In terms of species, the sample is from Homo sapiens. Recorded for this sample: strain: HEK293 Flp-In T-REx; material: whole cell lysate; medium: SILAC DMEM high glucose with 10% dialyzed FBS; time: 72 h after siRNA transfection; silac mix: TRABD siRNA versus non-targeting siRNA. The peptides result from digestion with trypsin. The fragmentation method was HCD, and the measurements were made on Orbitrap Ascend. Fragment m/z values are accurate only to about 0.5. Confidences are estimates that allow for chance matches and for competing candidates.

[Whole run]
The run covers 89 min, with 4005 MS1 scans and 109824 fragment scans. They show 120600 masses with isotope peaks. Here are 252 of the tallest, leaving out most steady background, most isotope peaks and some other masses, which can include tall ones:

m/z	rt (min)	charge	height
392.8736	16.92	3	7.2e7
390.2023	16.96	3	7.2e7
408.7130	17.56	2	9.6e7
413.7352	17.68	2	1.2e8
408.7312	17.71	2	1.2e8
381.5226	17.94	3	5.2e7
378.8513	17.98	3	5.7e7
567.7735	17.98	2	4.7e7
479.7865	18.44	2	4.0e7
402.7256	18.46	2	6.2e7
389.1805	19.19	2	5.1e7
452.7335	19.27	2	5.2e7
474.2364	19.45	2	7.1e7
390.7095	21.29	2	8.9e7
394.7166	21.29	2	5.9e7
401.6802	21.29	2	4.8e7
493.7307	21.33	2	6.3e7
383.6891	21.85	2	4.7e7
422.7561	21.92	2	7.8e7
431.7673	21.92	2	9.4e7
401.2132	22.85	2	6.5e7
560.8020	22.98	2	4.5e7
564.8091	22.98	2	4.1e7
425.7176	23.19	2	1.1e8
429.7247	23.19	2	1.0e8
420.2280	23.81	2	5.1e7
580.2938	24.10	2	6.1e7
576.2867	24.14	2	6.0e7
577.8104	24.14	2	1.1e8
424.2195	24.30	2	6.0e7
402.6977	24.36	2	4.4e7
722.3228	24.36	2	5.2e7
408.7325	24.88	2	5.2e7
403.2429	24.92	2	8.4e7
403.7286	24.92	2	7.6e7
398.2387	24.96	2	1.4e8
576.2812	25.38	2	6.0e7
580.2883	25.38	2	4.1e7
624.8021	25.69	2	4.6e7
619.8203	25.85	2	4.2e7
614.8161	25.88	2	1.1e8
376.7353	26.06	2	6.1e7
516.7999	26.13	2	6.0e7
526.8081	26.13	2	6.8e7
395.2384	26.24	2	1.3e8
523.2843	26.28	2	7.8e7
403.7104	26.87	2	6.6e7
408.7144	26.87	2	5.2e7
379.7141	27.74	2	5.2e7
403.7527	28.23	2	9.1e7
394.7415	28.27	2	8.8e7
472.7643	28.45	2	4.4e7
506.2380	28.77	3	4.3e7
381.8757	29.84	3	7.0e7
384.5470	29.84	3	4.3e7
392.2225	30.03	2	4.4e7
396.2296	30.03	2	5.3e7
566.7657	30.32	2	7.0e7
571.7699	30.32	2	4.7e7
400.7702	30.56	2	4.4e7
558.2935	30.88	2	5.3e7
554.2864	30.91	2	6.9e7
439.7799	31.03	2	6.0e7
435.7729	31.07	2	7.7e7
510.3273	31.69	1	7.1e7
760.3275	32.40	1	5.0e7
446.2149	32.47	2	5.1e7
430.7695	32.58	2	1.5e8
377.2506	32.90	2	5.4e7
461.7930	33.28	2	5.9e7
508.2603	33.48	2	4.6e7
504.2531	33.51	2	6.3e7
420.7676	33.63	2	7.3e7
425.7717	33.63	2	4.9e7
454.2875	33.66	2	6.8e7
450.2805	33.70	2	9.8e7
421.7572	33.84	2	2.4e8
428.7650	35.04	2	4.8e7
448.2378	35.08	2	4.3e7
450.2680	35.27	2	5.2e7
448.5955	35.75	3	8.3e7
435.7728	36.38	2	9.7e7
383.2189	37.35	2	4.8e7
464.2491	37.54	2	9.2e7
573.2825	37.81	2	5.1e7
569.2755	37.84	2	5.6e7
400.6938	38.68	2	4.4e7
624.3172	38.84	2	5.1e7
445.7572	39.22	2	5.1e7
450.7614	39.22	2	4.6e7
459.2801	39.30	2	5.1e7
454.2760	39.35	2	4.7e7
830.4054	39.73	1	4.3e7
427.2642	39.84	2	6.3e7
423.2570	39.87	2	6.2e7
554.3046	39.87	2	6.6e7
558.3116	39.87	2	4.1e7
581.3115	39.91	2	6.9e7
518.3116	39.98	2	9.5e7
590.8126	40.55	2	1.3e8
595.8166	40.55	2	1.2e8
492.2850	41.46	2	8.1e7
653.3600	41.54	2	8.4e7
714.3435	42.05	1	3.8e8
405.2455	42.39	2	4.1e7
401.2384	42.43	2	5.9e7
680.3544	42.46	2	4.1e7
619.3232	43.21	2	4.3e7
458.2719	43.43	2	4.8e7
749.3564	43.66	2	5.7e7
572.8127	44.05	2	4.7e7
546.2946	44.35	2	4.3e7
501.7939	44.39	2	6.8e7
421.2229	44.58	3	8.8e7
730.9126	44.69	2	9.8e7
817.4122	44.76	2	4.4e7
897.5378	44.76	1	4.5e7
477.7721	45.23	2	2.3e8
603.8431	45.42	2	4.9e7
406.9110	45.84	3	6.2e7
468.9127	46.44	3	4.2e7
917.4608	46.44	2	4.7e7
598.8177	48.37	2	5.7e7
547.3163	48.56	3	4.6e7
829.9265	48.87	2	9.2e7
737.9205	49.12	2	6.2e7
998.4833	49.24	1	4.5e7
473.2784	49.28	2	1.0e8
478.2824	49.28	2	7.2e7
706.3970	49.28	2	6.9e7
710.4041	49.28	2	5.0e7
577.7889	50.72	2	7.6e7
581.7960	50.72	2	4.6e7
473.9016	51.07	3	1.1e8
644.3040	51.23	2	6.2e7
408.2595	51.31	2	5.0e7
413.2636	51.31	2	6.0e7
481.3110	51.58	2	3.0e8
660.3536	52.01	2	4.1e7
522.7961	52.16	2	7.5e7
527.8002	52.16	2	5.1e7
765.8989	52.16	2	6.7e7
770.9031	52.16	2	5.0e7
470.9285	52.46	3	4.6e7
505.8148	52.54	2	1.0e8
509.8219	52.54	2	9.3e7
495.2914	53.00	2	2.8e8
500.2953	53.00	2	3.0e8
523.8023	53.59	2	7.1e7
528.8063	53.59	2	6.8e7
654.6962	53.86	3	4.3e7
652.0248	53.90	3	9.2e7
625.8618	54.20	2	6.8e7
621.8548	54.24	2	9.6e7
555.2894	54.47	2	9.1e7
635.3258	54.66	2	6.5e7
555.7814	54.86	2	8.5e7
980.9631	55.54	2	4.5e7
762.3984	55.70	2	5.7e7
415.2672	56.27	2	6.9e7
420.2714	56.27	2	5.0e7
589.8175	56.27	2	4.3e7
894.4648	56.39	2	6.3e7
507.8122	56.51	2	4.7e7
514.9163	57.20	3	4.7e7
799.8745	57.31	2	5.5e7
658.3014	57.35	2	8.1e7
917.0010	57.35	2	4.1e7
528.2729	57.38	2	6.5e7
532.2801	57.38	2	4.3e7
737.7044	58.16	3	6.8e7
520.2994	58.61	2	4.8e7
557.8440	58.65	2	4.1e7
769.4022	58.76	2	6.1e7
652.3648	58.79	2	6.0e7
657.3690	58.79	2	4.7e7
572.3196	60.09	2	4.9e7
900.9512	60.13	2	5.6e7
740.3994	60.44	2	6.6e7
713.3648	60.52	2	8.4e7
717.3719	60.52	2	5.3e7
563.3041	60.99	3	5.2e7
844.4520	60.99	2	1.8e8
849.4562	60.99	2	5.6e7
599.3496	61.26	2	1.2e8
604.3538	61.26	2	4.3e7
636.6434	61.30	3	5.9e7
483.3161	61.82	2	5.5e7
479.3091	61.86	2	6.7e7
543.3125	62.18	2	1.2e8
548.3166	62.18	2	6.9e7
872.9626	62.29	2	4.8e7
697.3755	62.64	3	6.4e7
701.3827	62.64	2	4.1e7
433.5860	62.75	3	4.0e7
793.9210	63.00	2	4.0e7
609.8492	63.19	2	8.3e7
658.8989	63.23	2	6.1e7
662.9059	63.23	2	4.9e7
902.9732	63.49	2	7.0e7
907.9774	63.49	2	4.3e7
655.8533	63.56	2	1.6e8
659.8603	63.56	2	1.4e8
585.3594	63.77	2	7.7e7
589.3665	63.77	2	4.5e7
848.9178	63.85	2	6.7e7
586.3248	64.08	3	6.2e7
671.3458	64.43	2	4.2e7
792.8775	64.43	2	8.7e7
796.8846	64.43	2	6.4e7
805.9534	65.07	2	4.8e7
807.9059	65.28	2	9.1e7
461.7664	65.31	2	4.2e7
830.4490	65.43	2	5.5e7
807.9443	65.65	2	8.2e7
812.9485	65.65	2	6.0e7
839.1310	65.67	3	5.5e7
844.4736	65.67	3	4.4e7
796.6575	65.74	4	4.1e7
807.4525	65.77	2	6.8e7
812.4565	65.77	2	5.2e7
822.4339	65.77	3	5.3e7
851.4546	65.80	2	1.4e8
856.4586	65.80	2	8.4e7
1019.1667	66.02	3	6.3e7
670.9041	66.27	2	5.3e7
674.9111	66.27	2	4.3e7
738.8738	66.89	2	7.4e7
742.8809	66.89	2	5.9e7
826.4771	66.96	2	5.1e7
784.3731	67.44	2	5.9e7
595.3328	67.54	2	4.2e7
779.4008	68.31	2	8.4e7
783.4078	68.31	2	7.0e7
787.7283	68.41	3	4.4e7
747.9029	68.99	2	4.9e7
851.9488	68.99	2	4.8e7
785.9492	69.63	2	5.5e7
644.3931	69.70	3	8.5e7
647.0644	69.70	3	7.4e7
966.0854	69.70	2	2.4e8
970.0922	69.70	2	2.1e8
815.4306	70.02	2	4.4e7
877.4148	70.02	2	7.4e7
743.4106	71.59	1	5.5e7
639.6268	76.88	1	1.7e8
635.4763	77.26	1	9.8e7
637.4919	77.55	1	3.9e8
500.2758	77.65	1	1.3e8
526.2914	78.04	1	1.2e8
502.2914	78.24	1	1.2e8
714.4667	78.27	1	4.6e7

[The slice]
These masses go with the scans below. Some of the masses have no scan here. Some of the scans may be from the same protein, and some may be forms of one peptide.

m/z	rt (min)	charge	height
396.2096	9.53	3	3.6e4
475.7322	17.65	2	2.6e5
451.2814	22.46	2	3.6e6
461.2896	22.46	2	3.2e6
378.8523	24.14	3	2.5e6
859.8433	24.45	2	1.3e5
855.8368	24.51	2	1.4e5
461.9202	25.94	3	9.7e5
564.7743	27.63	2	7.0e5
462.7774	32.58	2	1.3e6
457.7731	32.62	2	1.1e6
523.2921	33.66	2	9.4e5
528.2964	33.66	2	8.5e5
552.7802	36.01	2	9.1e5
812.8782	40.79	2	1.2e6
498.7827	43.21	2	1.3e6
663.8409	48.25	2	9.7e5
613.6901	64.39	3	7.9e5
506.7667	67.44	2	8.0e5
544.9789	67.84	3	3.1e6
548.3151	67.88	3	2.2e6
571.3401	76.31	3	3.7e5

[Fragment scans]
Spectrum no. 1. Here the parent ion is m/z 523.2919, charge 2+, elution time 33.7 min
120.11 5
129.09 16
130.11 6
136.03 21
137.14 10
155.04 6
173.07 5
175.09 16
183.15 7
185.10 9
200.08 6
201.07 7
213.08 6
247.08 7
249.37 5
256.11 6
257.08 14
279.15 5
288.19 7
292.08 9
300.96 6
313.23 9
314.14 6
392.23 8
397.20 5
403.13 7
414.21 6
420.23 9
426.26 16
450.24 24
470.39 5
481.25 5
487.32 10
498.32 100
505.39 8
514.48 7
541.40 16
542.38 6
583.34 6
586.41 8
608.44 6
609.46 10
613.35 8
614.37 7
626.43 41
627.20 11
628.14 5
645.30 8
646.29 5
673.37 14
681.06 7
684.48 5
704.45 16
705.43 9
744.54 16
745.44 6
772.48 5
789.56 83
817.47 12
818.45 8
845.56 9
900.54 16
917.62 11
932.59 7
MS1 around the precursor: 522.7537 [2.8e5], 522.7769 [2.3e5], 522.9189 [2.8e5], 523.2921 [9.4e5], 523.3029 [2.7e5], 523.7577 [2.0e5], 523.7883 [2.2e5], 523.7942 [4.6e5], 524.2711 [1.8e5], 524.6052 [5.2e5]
Annotated peaks:
mz,ion
129.09,b2
136.03,imm(Y)
175.09,y1
257.08,b3
288.19,y2
392.23,a4
403.13,b4-NH3
420.23,b4
481.25,y4-NH3
498.32,y4
514.48,parent-H2O 2+
608.44,y5-H2O
609.46,y5-NH3
626.43,y5
645.30,b6
772.48,y6-NH3
789.56,y6
900.54,y7-NH3
917.62,y7
Best match: GAQYQPILR (prob. 0.99)
Protein: DNA (cytosine-5)-methyltransferase 1 (DNMT1, P26358)

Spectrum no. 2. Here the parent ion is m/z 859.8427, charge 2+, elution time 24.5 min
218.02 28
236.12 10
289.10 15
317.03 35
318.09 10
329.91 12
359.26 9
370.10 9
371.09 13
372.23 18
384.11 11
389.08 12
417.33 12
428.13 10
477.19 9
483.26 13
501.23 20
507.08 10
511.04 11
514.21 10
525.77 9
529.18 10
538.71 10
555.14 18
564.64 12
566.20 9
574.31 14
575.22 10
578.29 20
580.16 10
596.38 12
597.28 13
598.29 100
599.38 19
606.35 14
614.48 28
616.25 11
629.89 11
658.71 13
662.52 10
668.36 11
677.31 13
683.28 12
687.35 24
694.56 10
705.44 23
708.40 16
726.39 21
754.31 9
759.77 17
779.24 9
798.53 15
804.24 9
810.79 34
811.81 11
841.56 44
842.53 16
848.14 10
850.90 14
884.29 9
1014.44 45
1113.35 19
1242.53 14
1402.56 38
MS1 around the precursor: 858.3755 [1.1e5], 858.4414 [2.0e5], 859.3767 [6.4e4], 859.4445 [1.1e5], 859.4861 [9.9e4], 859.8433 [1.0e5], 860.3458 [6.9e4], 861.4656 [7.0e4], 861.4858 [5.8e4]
Annotated peaks:
mz,ion
218.02,b2
289.10,a3
317.03,b3
372.23,y3
477.19,b4
483.26,y4-H2O
501.23,y4
578.29,a5
598.29,y5
599.38,y5 isotope
606.35,b5
677.31,a6
687.35,b6-H2O
726.39,y6
850.90,parent-H2O 2+
1014.44,y8
1113.35,y9
1242.53,y10
1402.56,y11
Best match: C[Carbamidomethyl]GVC[Carbamidomethyl]EVC[Carbamidomethyl]QQPEC[Carbamidomethyl]GK[Label:13C(6)15N(2)] (prob. 0.99)
Protein: DNA (cytosine-5)-methyltransferase 1 (DNMT1, P26358)

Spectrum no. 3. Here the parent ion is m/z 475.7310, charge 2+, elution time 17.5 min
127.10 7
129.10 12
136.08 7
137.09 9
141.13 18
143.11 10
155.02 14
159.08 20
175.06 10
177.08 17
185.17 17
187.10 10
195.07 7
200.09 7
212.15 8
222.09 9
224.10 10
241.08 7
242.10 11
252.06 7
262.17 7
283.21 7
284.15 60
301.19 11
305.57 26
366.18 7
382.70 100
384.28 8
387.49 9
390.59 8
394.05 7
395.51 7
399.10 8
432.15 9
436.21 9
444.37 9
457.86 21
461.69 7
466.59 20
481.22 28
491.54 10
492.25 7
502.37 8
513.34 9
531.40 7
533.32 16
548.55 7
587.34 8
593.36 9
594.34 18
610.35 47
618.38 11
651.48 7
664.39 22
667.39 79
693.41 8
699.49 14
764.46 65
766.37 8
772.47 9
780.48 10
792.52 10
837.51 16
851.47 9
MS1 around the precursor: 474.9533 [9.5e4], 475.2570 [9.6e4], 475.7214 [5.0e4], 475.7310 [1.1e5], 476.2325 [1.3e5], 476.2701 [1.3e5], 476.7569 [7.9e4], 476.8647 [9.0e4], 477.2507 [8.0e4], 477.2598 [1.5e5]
Annotated peaks:
mz,ion
159.08,a2
185.17,y1
187.10,b2
284.15,b3 or y2
382.70,y7 2+
513.34,y4
593.36,y5-NH3
610.35,y5
667.39,y6
764.46,y7
766.37,b8
Best match: GEPGPNDVR[Label:13C(6)15N(4)] (prob. 0.99)
Protein: La-related protein 1 (LARP1, Q6PKG0)

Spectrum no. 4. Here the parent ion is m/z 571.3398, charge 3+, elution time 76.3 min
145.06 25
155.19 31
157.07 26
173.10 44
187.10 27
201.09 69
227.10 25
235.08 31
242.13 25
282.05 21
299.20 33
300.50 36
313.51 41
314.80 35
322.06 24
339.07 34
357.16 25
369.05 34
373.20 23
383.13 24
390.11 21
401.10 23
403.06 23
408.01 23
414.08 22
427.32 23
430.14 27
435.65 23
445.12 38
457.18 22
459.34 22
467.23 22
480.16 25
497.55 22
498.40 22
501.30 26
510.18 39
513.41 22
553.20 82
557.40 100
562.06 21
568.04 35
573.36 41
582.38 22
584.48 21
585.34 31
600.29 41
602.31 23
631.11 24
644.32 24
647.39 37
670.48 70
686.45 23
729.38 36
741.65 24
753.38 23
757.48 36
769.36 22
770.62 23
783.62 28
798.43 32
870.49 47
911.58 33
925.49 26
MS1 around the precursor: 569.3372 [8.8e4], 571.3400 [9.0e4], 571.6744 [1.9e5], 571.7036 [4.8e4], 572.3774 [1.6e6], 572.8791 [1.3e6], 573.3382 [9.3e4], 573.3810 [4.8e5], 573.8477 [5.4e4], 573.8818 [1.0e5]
Annotated peaks:
mz,ion
155.19,y1
299.20,b3
513.41,b5
557.40,y5
600.29,y11 2+
670.48,y6
729.38,b7
770.62,b15-H2O 2+
783.62,y7
870.49,y8
Best match: VQALTTDISLIFAALK[Label:13C(6)15N(2)] (prob. 0.99)
Protein: La-related protein 1 (LARP1, Q6PKG0)

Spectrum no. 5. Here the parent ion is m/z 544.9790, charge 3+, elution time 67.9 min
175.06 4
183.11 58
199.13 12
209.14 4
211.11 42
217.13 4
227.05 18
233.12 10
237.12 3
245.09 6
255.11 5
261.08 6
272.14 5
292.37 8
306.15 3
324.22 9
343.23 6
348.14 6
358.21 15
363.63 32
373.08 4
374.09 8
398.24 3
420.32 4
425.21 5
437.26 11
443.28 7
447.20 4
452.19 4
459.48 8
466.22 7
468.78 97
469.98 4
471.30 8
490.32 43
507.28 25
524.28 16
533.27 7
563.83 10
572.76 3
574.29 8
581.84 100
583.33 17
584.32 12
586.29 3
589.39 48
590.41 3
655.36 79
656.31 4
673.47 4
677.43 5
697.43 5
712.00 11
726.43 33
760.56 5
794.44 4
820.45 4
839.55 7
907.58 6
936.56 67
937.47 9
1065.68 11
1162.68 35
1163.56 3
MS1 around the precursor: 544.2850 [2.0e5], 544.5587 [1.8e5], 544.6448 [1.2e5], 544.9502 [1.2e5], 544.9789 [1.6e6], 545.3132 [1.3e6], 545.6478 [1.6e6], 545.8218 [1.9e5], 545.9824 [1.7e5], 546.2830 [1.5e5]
Annotated peaks:
mz,ion
175.06,y1
183.11,a2
211.11,b2
272.14,y2
324.22,b3
343.23,y3
420.32,y7 2+
437.26,y11 3+
468.78,y8 2+
471.30,b4
490.32,y4
507.28,y13 3+
524.28,y9-H2O 2+
533.27,y9 2+
581.84,y10 2+
589.39,y5
590.41,y5 isotope
655.36,y11 2+
697.43,b6
712.00,y12 2+
726.43,y6
760.56,y13 2+
794.44,b7
839.55,y7
907.58,b8
936.56,y8
937.47,y8 isotope
1065.68,y9
1162.68,y10
1163.56,y10 isotope
Best match: LPLFPEPLHVFAPR (prob. 0.99)
Protein: DNA (cytosine-5)-methyltransferase 1 (DNMT1, P26358)

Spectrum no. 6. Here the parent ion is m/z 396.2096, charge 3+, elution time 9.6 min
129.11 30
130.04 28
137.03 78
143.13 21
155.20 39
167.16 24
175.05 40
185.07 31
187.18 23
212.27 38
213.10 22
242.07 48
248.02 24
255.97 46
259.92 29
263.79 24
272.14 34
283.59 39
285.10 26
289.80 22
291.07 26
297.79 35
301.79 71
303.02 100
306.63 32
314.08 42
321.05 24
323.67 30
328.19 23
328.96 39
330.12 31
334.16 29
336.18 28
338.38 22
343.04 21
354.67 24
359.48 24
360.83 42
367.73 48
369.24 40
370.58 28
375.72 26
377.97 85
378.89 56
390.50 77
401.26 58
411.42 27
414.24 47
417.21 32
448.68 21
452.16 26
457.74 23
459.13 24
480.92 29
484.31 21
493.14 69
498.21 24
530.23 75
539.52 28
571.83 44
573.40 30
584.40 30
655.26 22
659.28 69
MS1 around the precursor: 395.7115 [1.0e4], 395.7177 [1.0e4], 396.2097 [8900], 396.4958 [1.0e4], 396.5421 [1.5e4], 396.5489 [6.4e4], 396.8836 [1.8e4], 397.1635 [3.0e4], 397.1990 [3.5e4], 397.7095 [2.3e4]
Annotated peaks:
mz,ion
167.16,y1-H2O
185.07,y1
314.08,y2
390.50,parent-H2O 3+
401.26,y3
530.23,y4
659.28,y5
Best match: R[Label:13C(6)15N(4)]K[Label:13C(6)15N(2)]PQEESER[Label:13C(6)15N(4)] (prob. 0.99)
Protein: DNA (cytosine-5)-methyltransferase 1 (DNMT1, P26358)

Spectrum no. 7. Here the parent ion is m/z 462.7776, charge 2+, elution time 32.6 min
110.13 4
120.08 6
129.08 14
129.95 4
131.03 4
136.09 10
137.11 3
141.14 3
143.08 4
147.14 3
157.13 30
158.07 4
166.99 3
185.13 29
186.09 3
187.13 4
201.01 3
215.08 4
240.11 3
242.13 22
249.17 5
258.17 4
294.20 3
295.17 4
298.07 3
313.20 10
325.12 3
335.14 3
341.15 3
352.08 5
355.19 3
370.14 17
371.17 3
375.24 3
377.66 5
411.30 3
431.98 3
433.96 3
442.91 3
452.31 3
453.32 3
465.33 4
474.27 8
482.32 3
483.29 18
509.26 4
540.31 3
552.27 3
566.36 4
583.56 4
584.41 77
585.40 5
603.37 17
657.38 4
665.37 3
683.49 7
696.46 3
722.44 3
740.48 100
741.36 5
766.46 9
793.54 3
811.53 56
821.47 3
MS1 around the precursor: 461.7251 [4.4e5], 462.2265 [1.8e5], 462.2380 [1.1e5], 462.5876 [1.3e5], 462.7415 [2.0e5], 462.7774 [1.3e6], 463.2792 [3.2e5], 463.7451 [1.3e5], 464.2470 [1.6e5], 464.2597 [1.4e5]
Annotated peaks:
mz,ion
157.13,a2
185.13,y1 or b2
242.13,b3
295.17,y2-H2O
313.20,y2
341.15,b4
370.14,y3
371.17,y3 isotope
465.33,y4-H2O
483.29,y4
566.36,y5-H2O
584.41,y5
585.40,y5 isotope
665.37,y6-H2O
683.49,y6
740.48,y7
741.36,y7 isotope
793.54,y8-H2O
811.53,y8
Best match: LAGVTLGQR[Label:13C(6)15N(4)] (prob. 0.99)
Protein: DNA (cytosine-5)-methyltransferase 1 (DNMT1, P26358)

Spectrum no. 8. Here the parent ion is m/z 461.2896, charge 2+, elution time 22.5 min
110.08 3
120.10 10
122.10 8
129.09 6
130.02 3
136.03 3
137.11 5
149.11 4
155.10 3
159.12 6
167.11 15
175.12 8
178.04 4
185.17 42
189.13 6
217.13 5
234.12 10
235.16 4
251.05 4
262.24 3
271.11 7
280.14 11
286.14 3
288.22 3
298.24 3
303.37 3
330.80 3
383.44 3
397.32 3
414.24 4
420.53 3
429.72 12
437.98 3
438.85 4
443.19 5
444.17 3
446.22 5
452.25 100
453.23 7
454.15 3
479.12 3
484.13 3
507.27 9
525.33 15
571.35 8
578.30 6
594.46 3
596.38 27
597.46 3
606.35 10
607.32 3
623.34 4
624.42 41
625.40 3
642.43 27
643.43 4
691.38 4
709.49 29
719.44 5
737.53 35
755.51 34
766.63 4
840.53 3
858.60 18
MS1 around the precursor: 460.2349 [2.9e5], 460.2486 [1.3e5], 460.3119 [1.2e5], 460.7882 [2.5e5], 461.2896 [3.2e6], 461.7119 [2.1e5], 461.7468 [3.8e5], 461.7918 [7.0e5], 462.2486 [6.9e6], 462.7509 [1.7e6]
Annotated peaks:
mz,ion
167.11,y1-H2O
185.17,y1
262.24,b2-H2O
280.14,b2
298.24,y2
397.32,y3
452.25,parent-H2O 2+
507.27,b5-H2O
525.33,b5
571.35,y5
596.38,a6
606.35,b6-H2O
624.42,b6
642.43,y6
643.43,y6 isotope
709.49,a7
719.44,b7-H2O
737.53,b7
755.51,y7
Best match: R[Label:13C(6)15N(4)]LASSVLR[Label:13C(6)15N(4)] (prob. 0.99)
Protein: Large ribosomal subunit protein eL19 (RPL19, P84098)

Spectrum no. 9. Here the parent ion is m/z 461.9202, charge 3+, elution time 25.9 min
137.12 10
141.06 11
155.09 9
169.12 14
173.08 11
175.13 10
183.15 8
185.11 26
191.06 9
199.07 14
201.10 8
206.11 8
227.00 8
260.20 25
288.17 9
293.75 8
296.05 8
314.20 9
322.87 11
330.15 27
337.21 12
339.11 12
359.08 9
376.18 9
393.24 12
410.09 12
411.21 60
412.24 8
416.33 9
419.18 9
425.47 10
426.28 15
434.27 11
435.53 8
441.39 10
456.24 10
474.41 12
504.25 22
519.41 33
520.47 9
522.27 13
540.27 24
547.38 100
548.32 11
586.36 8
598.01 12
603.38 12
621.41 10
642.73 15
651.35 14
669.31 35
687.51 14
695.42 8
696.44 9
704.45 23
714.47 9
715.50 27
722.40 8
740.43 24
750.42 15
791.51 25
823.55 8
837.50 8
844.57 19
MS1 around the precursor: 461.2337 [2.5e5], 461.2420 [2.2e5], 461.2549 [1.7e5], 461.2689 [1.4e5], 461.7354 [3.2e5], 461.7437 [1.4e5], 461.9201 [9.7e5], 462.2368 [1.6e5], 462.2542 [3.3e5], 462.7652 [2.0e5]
Annotated peaks:
mz,ion
169.12,b3 2+
185.11,y1
206.11,y3 2+
296.05,y2-H2O
314.20,y2
322.87,b6 2+
337.21,b3
393.24,y3-H2O
411.21,y3
412.24,y3 isotope
419.18,y7 2+
434.27,b4
456.24,parent-H2O 3+
519.41,a5
522.27,y4-H2O
540.27,y4
547.38,b5
548.32,b5 isotope
651.35,y5-H2O
669.31,y5
715.50,b7
740.43,y6
837.50,y7
844.57,b8
Best match: VAR[Label:13C(6)15N(4)]PLPAEEPER[Label:13C(6)15N(4)] (prob. 0.99)
Protein: DNA (cytosine-5)-methyltransferase 1 (DNMT1, P26358)

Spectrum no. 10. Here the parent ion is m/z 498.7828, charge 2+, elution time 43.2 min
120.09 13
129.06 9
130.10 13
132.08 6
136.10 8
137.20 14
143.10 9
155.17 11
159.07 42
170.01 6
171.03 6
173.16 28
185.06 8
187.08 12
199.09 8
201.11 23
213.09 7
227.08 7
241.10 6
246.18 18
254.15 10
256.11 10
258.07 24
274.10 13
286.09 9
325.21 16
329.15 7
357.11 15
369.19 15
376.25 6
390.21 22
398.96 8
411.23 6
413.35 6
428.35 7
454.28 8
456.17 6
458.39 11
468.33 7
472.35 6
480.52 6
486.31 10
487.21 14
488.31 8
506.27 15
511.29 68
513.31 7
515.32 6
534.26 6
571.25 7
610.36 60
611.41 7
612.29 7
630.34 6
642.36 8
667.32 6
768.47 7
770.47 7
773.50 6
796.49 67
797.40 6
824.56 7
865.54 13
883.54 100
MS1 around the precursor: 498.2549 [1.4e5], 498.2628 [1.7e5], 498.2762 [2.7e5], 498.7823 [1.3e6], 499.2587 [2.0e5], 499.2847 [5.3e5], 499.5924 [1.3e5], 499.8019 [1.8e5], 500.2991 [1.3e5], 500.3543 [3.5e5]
Annotated peaks:
mz,ion
137.20,y1-H2O
155.17,y1
159.07,imm(W)
173.16,a2
201.11,b2
254.15,y2
256.11,y5 2+
325.21,y3
369.19,b3-H2O
454.28,y4
468.33,b4-H2O
486.31,b4
511.29,y5
515.32,a5
610.36,y6
611.41,y6 isotope
796.49,y7
797.40,y7 isotope
824.56,b8-H2O
883.54,y8
Best match: ISWVGEAVK[Label:13C(6)15N(2)] (prob. 0.99)
Protein: DNA (cytosine-5)-methyltransferase 1 (DNMT1, P26358)

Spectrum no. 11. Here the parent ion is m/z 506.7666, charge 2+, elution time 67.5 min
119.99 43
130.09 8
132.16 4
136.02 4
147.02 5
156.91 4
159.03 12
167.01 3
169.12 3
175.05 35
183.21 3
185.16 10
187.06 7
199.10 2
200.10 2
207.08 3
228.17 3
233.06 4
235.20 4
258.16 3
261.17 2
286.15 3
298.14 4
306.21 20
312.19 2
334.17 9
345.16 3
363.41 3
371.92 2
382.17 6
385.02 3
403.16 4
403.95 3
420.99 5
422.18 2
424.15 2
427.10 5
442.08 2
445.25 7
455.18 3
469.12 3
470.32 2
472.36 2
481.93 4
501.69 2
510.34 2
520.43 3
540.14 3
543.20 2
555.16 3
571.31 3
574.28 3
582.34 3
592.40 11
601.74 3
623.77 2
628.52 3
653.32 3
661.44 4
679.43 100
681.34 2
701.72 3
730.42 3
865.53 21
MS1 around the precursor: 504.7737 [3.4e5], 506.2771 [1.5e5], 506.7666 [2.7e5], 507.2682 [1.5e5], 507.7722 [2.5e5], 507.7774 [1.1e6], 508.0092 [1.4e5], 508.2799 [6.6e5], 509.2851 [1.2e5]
Annotated peaks:
mz,ion
159.03,imm(W)
185.16,y1
298.14,y2
306.21,a2
334.17,b2
403.16,b3-H2O
445.25,y3
592.40,y4
661.44,y5-H2O
679.43,y5
865.53,y6
Best match: FWSFFLR[Label:13C(6)15N(4)] (prob. 0.99)
Protein: La-related protein 1 (LARP1, Q6PKG0) (or a close relative)

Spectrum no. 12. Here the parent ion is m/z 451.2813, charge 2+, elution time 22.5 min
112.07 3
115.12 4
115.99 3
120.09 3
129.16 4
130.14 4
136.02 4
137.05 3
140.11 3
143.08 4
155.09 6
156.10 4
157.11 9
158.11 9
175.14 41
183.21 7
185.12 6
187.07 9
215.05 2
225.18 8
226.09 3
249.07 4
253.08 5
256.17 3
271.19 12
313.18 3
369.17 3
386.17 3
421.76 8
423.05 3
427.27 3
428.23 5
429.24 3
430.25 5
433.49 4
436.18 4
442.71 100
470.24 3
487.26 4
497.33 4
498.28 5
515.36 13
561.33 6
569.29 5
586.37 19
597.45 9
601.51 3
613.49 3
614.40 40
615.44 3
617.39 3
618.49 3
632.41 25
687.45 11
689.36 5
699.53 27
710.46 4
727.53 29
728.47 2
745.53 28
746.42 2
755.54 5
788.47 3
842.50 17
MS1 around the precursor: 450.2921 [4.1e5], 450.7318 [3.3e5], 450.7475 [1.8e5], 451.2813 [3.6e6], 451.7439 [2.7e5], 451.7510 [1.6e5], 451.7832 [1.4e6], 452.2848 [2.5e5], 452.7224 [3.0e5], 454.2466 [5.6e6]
Annotated peaks:
mz,ion
129.16,a1
157.11,y1-H2O
158.11,y1-NH3
175.14,y1
271.19,y2-NH3
313.18,a3
428.23,b4
442.71,parent-H2O 2+
497.33,b5-H2O
498.28,b5-NH3
515.36,b5
561.33,y5
586.37,a6
597.45,b6-NH3
614.40,b6
632.41,y6
699.53,a7
710.46,b7-NH3
727.53,b7
745.53,y7
746.42,y7 isotope
Best match: RLASSVLR (prob. 0.99)
Protein: Large ribosomal subunit protein eL19 (RPL19, P84098)

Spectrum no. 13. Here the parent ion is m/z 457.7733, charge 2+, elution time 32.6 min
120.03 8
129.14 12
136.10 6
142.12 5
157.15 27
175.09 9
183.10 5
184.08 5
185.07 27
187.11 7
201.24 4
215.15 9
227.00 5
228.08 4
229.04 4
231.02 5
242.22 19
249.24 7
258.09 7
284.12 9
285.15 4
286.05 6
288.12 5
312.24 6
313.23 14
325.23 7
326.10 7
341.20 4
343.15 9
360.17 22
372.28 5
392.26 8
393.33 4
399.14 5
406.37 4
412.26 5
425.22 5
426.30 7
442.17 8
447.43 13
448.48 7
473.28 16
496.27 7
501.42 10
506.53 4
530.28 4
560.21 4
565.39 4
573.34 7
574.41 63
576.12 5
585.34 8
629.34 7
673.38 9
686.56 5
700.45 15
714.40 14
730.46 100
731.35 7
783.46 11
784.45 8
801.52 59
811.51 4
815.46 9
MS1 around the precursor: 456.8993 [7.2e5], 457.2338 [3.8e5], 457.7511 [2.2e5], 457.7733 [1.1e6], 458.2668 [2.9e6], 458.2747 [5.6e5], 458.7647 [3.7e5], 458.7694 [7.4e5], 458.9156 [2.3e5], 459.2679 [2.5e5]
Against scan 7, this peptide measures about 10.01 Da lighter. The peaks in common include scan 7's b3 and b4. Shifted by that mass: scan 7's y3 to 360.17, y4 to 473.28, y5 to 574.41, y6 to 673.38, y7 to 730.46.
Annotated peaks:
mz,ion
157.15,a2 or y1-H2O
175.09,y1
185.07,b2
242.22,b3
313.23,a4
341.20,b4
343.15,y3-NH3
360.17,y3
392.26,y8-H2O 2+
442.17,b5
473.28,y4
574.41,y5
673.38,y6
730.46,y7
731.35,y7 isotope
783.46,y8-H2O
801.52,y8
Best match: LAGVTLGQR (prob. 0.99)
Protein: DNA (cytosine-5)-methyltransferase 1 (DNMT1, P26358)

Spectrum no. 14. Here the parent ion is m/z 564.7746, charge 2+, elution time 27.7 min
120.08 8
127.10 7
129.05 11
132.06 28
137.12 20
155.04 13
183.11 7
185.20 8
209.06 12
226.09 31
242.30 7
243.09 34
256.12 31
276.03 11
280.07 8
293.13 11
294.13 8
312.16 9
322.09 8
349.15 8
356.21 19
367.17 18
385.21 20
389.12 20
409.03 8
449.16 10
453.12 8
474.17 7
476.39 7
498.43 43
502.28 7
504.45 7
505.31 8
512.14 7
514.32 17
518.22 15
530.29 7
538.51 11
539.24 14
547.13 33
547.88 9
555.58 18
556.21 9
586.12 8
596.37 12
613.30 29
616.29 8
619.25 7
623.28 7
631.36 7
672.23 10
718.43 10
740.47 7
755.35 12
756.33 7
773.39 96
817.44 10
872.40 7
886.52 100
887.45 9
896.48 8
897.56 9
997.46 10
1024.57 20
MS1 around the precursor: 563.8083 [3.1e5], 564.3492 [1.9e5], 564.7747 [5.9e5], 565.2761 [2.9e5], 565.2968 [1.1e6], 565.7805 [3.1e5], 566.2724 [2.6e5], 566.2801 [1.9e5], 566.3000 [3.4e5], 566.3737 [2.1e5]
Annotated peaks:
mz,ion
137.12,y1-H2O
155.04,y1
226.09,b2-NH3
243.09,b2
256.12,y2
356.21,b3
367.17,y3-H2O
385.21,y3
498.43,y4
555.58,parent-H2O 2+
613.30,y5
631.36,b5
755.35,y6-H2O
773.39,y6
886.52,y7
887.45,y7 isotope
997.46,y8-NH3
Best match: NQLC[Carbamidomethyl]DLETK[Label:13C(6)15N(2)] (prob. 0.99)
Protein: DNA (cytosine-5)-methyltransferase 1 (DNMT1, P26358)

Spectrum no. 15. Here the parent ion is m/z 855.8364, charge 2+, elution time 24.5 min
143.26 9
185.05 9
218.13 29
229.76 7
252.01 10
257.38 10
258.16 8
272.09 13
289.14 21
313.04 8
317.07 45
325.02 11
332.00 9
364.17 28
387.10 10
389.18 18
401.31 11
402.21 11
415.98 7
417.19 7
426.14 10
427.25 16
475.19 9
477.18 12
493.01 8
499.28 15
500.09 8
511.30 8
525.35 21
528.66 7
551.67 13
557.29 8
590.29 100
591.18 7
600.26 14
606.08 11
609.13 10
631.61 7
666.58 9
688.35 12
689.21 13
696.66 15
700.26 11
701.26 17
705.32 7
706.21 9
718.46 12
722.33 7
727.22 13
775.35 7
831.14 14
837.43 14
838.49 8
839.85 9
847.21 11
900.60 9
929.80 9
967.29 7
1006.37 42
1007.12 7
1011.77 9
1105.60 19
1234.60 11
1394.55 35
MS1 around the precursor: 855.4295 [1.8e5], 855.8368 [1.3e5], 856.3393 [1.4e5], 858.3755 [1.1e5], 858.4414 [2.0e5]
Compared with scan 2, this peptide measures about 8.01 Da lighter. Shared peaks include that scan's b2, b3, b4 and b5. Shifted by that mass: that scan's y3 to 364.17, y4 to 493.01, y5 to 590.29, y6 to 718.46, y8 to 1006.37.
Annotated peaks:
mz,ion
218.13,b2
289.14,a3
317.07,b3
364.17,y3
475.19,y4-H2O
477.18,b4
493.01,y4
590.29,y5
591.18,y5 isotope
606.08,b5
700.26,y6-H2O
701.26,y6-NH3
705.32,b6
718.46,y6
1006.37,y8
1105.60,y9
1234.60,y10
1394.55,y11
Best match: C[Carbamidomethyl]GVC[Carbamidomethyl]EVC[Carbamidomethyl]QQPEC[Carbamidomethyl]GK (prob. 0.99)
Protein: DNA (cytosine-5)-methyltransferase 1 (DNMT1, P26358)

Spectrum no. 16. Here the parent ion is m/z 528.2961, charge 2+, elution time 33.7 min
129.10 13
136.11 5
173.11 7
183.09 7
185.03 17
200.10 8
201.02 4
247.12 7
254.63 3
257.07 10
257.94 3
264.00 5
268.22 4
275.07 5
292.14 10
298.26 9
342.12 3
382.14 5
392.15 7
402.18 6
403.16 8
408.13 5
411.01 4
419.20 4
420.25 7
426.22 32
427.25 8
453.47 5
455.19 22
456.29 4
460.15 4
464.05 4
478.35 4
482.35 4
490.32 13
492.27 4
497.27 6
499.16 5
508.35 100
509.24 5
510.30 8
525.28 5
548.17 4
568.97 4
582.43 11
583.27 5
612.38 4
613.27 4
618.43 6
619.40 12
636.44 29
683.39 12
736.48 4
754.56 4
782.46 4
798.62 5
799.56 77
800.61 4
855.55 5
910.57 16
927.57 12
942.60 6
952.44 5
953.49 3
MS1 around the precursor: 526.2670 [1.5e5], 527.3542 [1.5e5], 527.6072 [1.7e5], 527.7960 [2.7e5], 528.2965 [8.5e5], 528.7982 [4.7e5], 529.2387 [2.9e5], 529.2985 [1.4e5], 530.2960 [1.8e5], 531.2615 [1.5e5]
Compared with scan 1, this peptide measures about 10.01 Da heavier. Recurring here: that scan's b2, b3 and b4. Shifted by that mass: scan 1's y1 to 185.03, y2 to 298.26, y4 to 508.35, y5 to 636.44, y6 to 799.56.
Annotated peaks:
mz,ion
129.10,b2
136.11,imm(Y)
185.03,y1
257.07,b3
298.26,y2
402.18,b4-H2O
403.16,b4-NH3
420.25,b4
490.32,y4-H2O
508.35,y4
509.24,y4 isotope
618.43,y5-H2O
619.40,y5-NH3
636.44,y5
782.46,y6-NH3
799.56,y6
800.61,y6 isotope
910.57,y7-NH3
927.57,y7
Best match: GAQYQPILR[Label:13C(6)15N(4)] (prob. 0.99)
Protein: DNA (cytosine-5)-methyltransferase 1 (DNMT1, P26358)

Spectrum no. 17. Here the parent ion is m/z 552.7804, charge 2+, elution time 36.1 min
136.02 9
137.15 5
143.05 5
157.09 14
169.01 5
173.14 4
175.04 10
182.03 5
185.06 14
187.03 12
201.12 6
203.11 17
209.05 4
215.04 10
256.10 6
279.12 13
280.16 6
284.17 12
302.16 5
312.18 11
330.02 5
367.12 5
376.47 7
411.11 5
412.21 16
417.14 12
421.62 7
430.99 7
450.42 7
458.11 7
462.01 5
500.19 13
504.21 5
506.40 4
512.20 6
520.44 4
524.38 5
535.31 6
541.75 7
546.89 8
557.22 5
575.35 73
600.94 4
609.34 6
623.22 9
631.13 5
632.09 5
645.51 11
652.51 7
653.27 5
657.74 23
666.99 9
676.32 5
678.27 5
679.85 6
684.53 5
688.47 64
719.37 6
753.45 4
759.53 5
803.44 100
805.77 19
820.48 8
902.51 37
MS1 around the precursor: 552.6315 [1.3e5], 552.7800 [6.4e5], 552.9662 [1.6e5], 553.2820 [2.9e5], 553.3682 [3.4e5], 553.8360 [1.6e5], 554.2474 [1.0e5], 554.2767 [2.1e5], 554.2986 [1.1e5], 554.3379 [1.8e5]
Annotated peaks:
mz,ion
136.02,imm(Y)
175.04,a2
185.06,b2-H2O or y1
203.11,b2
284.17,y2 or b3-H2O
302.16,b3
412.21,y3
417.14,b4
512.20,b5-H2O
575.35,y4
688.47,y5
803.44,y6
902.51,y7
Best match: SDVDLYQVR[Label:13C(6)15N(4)] (prob. 0.99)
Protein: 26S proteasome non-ATPase regulatory subunit 9 (PSMD9, O00233)

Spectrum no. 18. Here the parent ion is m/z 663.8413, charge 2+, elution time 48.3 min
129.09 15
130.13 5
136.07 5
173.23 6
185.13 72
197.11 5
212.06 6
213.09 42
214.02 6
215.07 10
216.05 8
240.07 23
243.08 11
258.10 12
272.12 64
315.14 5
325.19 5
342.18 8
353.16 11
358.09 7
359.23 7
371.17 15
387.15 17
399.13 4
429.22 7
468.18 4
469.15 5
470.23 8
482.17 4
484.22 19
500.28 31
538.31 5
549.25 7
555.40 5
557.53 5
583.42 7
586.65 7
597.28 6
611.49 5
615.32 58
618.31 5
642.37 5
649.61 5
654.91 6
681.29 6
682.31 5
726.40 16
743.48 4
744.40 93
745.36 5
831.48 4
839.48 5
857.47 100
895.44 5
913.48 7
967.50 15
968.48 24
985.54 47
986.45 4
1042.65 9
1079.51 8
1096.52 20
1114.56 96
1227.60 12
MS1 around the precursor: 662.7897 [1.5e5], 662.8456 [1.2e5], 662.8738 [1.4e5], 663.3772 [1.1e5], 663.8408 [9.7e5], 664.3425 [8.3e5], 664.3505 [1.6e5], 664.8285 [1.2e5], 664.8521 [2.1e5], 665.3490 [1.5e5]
Annotated peaks:
mz,ion
185.13,y1 or a2
213.09,b2
272.12,y2
325.19,b3-NH3
342.18,b3
387.15,y3
429.22,y7 2+
470.23,b4
482.17,y4-H2O
484.22,y8-H2O 2+
500.28,y4
555.40,a5
583.42,b5
597.28,y5-H2O
615.32,y5
654.91,parent-H2O 2+
726.40,y6-H2O
744.40,y6
745.36,y6 isotope
839.48,y7-H2O
857.47,y7
967.50,y8-H2O
968.48,y8-NH3
985.54,y8
986.45,y8 isotope
1096.52,y9-H2O
1114.56,y9
1227.60,y10
Best match: VLEQLEDLDSR[Label:13C(6)15N(4)] (prob. 0.99)
Protein: DNA (cytosine-5)-methyltransferase 1 (DNMT1, P26358)

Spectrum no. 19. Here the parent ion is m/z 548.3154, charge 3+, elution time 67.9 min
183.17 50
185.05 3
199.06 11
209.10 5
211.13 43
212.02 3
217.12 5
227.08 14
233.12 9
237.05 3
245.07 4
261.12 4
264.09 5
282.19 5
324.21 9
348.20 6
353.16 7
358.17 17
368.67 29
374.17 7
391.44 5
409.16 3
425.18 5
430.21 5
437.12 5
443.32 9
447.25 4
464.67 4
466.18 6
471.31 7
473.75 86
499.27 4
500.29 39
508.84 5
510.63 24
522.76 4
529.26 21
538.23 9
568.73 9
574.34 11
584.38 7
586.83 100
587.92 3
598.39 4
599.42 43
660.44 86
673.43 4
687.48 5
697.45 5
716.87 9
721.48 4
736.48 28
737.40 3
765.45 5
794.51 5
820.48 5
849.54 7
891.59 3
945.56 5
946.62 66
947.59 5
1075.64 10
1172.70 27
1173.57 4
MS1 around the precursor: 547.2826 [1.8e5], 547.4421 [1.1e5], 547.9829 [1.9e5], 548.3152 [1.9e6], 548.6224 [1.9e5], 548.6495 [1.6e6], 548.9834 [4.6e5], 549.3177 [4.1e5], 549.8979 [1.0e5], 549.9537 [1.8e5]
Against scan 5, the neutral mass is about 10.01 Da heavier. The peaks in common include that scan's b2, b3, b4, b6 and b7. Shifted by that mass: that scan's y2 to 282.19, y4 to 500.29, y5 to 599.42, y6 to 736.48, y7 to 849.54.
Annotated peaks:
mz,ion
183.17,a2
211.13,b2
282.19,y2
324.21,b3
368.67,y6 2+
443.32,a4
471.31,b4
473.75,y8 2+
500.29,y4
510.63,y13 3+
522.76,b9 2+
529.26,y9-H2O 2+
538.23,y9 2+
586.83,y10 2+
599.42,y5
660.44,y11 2+
697.45,b6
716.87,y12 2+
736.48,y6
737.40,y6 isotope
765.45,y13 2+
794.51,b7
849.54,y7
946.62,y8
947.59,y8 isotope
1075.64,y9
1172.70,y10
1173.57,y10 isotope
Best match: LPLFPEPLHVFAPR[Label:13C(6)15N(4)] (prob. 0.99)
Protein: DNA (cytosine-5)-methyltransferase 1 (DNMT1, P26358)

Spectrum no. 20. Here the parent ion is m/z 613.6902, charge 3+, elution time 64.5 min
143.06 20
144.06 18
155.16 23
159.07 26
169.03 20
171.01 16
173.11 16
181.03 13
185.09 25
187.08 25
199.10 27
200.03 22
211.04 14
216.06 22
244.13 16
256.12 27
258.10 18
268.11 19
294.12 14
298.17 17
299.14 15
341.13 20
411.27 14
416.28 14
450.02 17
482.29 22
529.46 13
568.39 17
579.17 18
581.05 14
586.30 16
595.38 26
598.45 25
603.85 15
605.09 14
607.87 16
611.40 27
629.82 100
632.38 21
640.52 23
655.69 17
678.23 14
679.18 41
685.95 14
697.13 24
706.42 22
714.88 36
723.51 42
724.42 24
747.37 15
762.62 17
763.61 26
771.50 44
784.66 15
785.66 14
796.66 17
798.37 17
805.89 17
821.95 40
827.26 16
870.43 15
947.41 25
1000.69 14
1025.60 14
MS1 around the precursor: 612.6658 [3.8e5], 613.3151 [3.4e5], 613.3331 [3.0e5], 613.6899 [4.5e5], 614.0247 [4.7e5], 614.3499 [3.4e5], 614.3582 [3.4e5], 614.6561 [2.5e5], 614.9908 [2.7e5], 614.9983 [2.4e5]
Annotated peaks:
mz,ion
185.09,y1
298.17,b3
411.27,b4
482.29,b5
607.87,parent-H2O 3+
629.82,y11 2+
678.23,b7
679.18,y12 2+
714.88,y13 2+
771.50,y14 2+
821.95,y15 2+
870.43,y16 2+
Best match: VPTLAVPAISLPDDVR[Label:13C(6)15N(4)]R[Label:13C(6)15N(4)] (prob. 0.99)
Protein: DNA (cytosine-5)-methyltransferase 1 (DNMT1, P26358)

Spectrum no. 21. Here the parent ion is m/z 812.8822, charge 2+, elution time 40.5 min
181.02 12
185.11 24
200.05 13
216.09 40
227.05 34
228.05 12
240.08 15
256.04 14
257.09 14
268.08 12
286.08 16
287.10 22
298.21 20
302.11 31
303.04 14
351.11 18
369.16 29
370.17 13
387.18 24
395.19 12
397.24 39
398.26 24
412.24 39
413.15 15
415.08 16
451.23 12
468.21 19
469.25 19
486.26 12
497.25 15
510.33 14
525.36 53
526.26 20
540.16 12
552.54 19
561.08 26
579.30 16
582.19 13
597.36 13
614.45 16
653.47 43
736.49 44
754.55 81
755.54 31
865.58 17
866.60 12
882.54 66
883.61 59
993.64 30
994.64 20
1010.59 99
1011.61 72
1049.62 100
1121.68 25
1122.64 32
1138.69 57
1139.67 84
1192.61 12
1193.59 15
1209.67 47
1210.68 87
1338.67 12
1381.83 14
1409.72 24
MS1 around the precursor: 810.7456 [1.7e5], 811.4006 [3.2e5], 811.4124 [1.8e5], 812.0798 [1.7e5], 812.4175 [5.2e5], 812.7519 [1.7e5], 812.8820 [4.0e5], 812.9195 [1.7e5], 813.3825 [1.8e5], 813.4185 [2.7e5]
Annotated peaks:
mz,ion
216.09,b2
268.08,y2
287.10,b3
397.24,y3
510.33,y4
525.36,y9 2+
736.49,y6
865.58,y7
866.60,y7 isotope
1049.62,y9
1338.67,y11
1409.72,y12
Best match: SQAC[Carbamidomethyl]EPSEPEIEIK[Label:13C(6)15N(2)] (prob. 0.98)
Protein: DNA (cytosine-5)-methyltransferase 1 (DNMT1, P26358)

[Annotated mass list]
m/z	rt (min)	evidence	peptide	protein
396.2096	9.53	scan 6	R[Label:13C(6)15N(4)]K[Label:13C(6)15N(2)]PQEESER[Label:13C(6)15N(4)]	DNMT1
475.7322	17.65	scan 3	GEPGPNDVR[Label:13C(6)15N(4)]	LARP1
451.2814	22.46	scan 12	RLASSVLR	RPL19
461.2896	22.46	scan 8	R[Label:13C(6)15N(4)]LASSVLR[Label:13C(6)15N(4)]	RPL19
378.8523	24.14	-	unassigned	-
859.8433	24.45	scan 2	C[Carbamidomethyl]GVC[Carbamidomethyl]EVC[Carbamidomethyl]QQPEC[Carbamidomethyl]GK[Label:13C(6)15N(2)]	DNMT1
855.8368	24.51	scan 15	C[Carbamidomethyl]GVC[Carbamidomethyl]EVC[Carbamidomethyl]QQPEC[Carbamidomethyl]GK	DNMT1
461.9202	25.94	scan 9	VAR[Label:13C(6)15N(4)]PLPAEEPER[Label:13C(6)15N(4)]	DNMT1
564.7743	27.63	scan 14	NQLC[Carbamidomethyl]DLETK[Label:13C(6)15N(2)]	DNMT1
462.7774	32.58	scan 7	LAGVTLGQR[Label:13C(6)15N(4)]	DNMT1
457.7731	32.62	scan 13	LAGVTLGQR	DNMT1
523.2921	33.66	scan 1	GAQYQPILR	DNMT1
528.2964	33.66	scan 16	GAQYQPILR[Label:13C(6)15N(4)]	DNMT1
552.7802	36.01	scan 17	SDVDLYQVR[Label:13C(6)15N(4)]	PSMD9
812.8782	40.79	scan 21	SQAC[Carbamidomethyl]EPSEPEIEIK[Label:13C(6)15N(2)]	DNMT1
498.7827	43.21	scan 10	ISWVGEAVK[Label:13C(6)15N(2)]	DNMT1
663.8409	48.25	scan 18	VLEQLEDLDSR[Label:13C(6)15N(4)]	DNMT1
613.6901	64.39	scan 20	VPTLAVPAISLPDDVR[Label:13C(6)15N(4)]R[Label:13C(6)15N(4)]	DNMT1
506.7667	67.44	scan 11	FWSFFLR[Label:13C(6)15N(4)]	LARP1 (or a close relative)
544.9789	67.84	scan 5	LPLFPEPLHVFAPR	DNMT1
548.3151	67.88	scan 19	LPLFPEPLHVFAPR[Label:13C(6)15N(4)]	DNMT1
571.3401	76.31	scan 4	VQALTTDISLIFAALK[Label:13C(6)15N(2)]	LARP1

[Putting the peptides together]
- Scans 1, 2, 5, 6, 7, 9, 10, 13, 14, 15, 16, 18, 19, 20 and 21: 11 peptides of DNA (cytosine-5)-methyltransferase 1 (DNMT1, P26358). These scans cover residues 10-26, 59-67, 178-186, 213-224, 587-595, 653-666, 731-739, 910-920, 1122-1135, 1324-1337 and 1402-1410 of its 1616 residues.
- Scans 3, 4 and 11: 3 peptides of La-related protein 1 (LARP1, Q6PKG0). These scans cover residues 37-45, 447-462 and 918-924 of its 1096 residues. 1 of the peptides could also come from a close relative.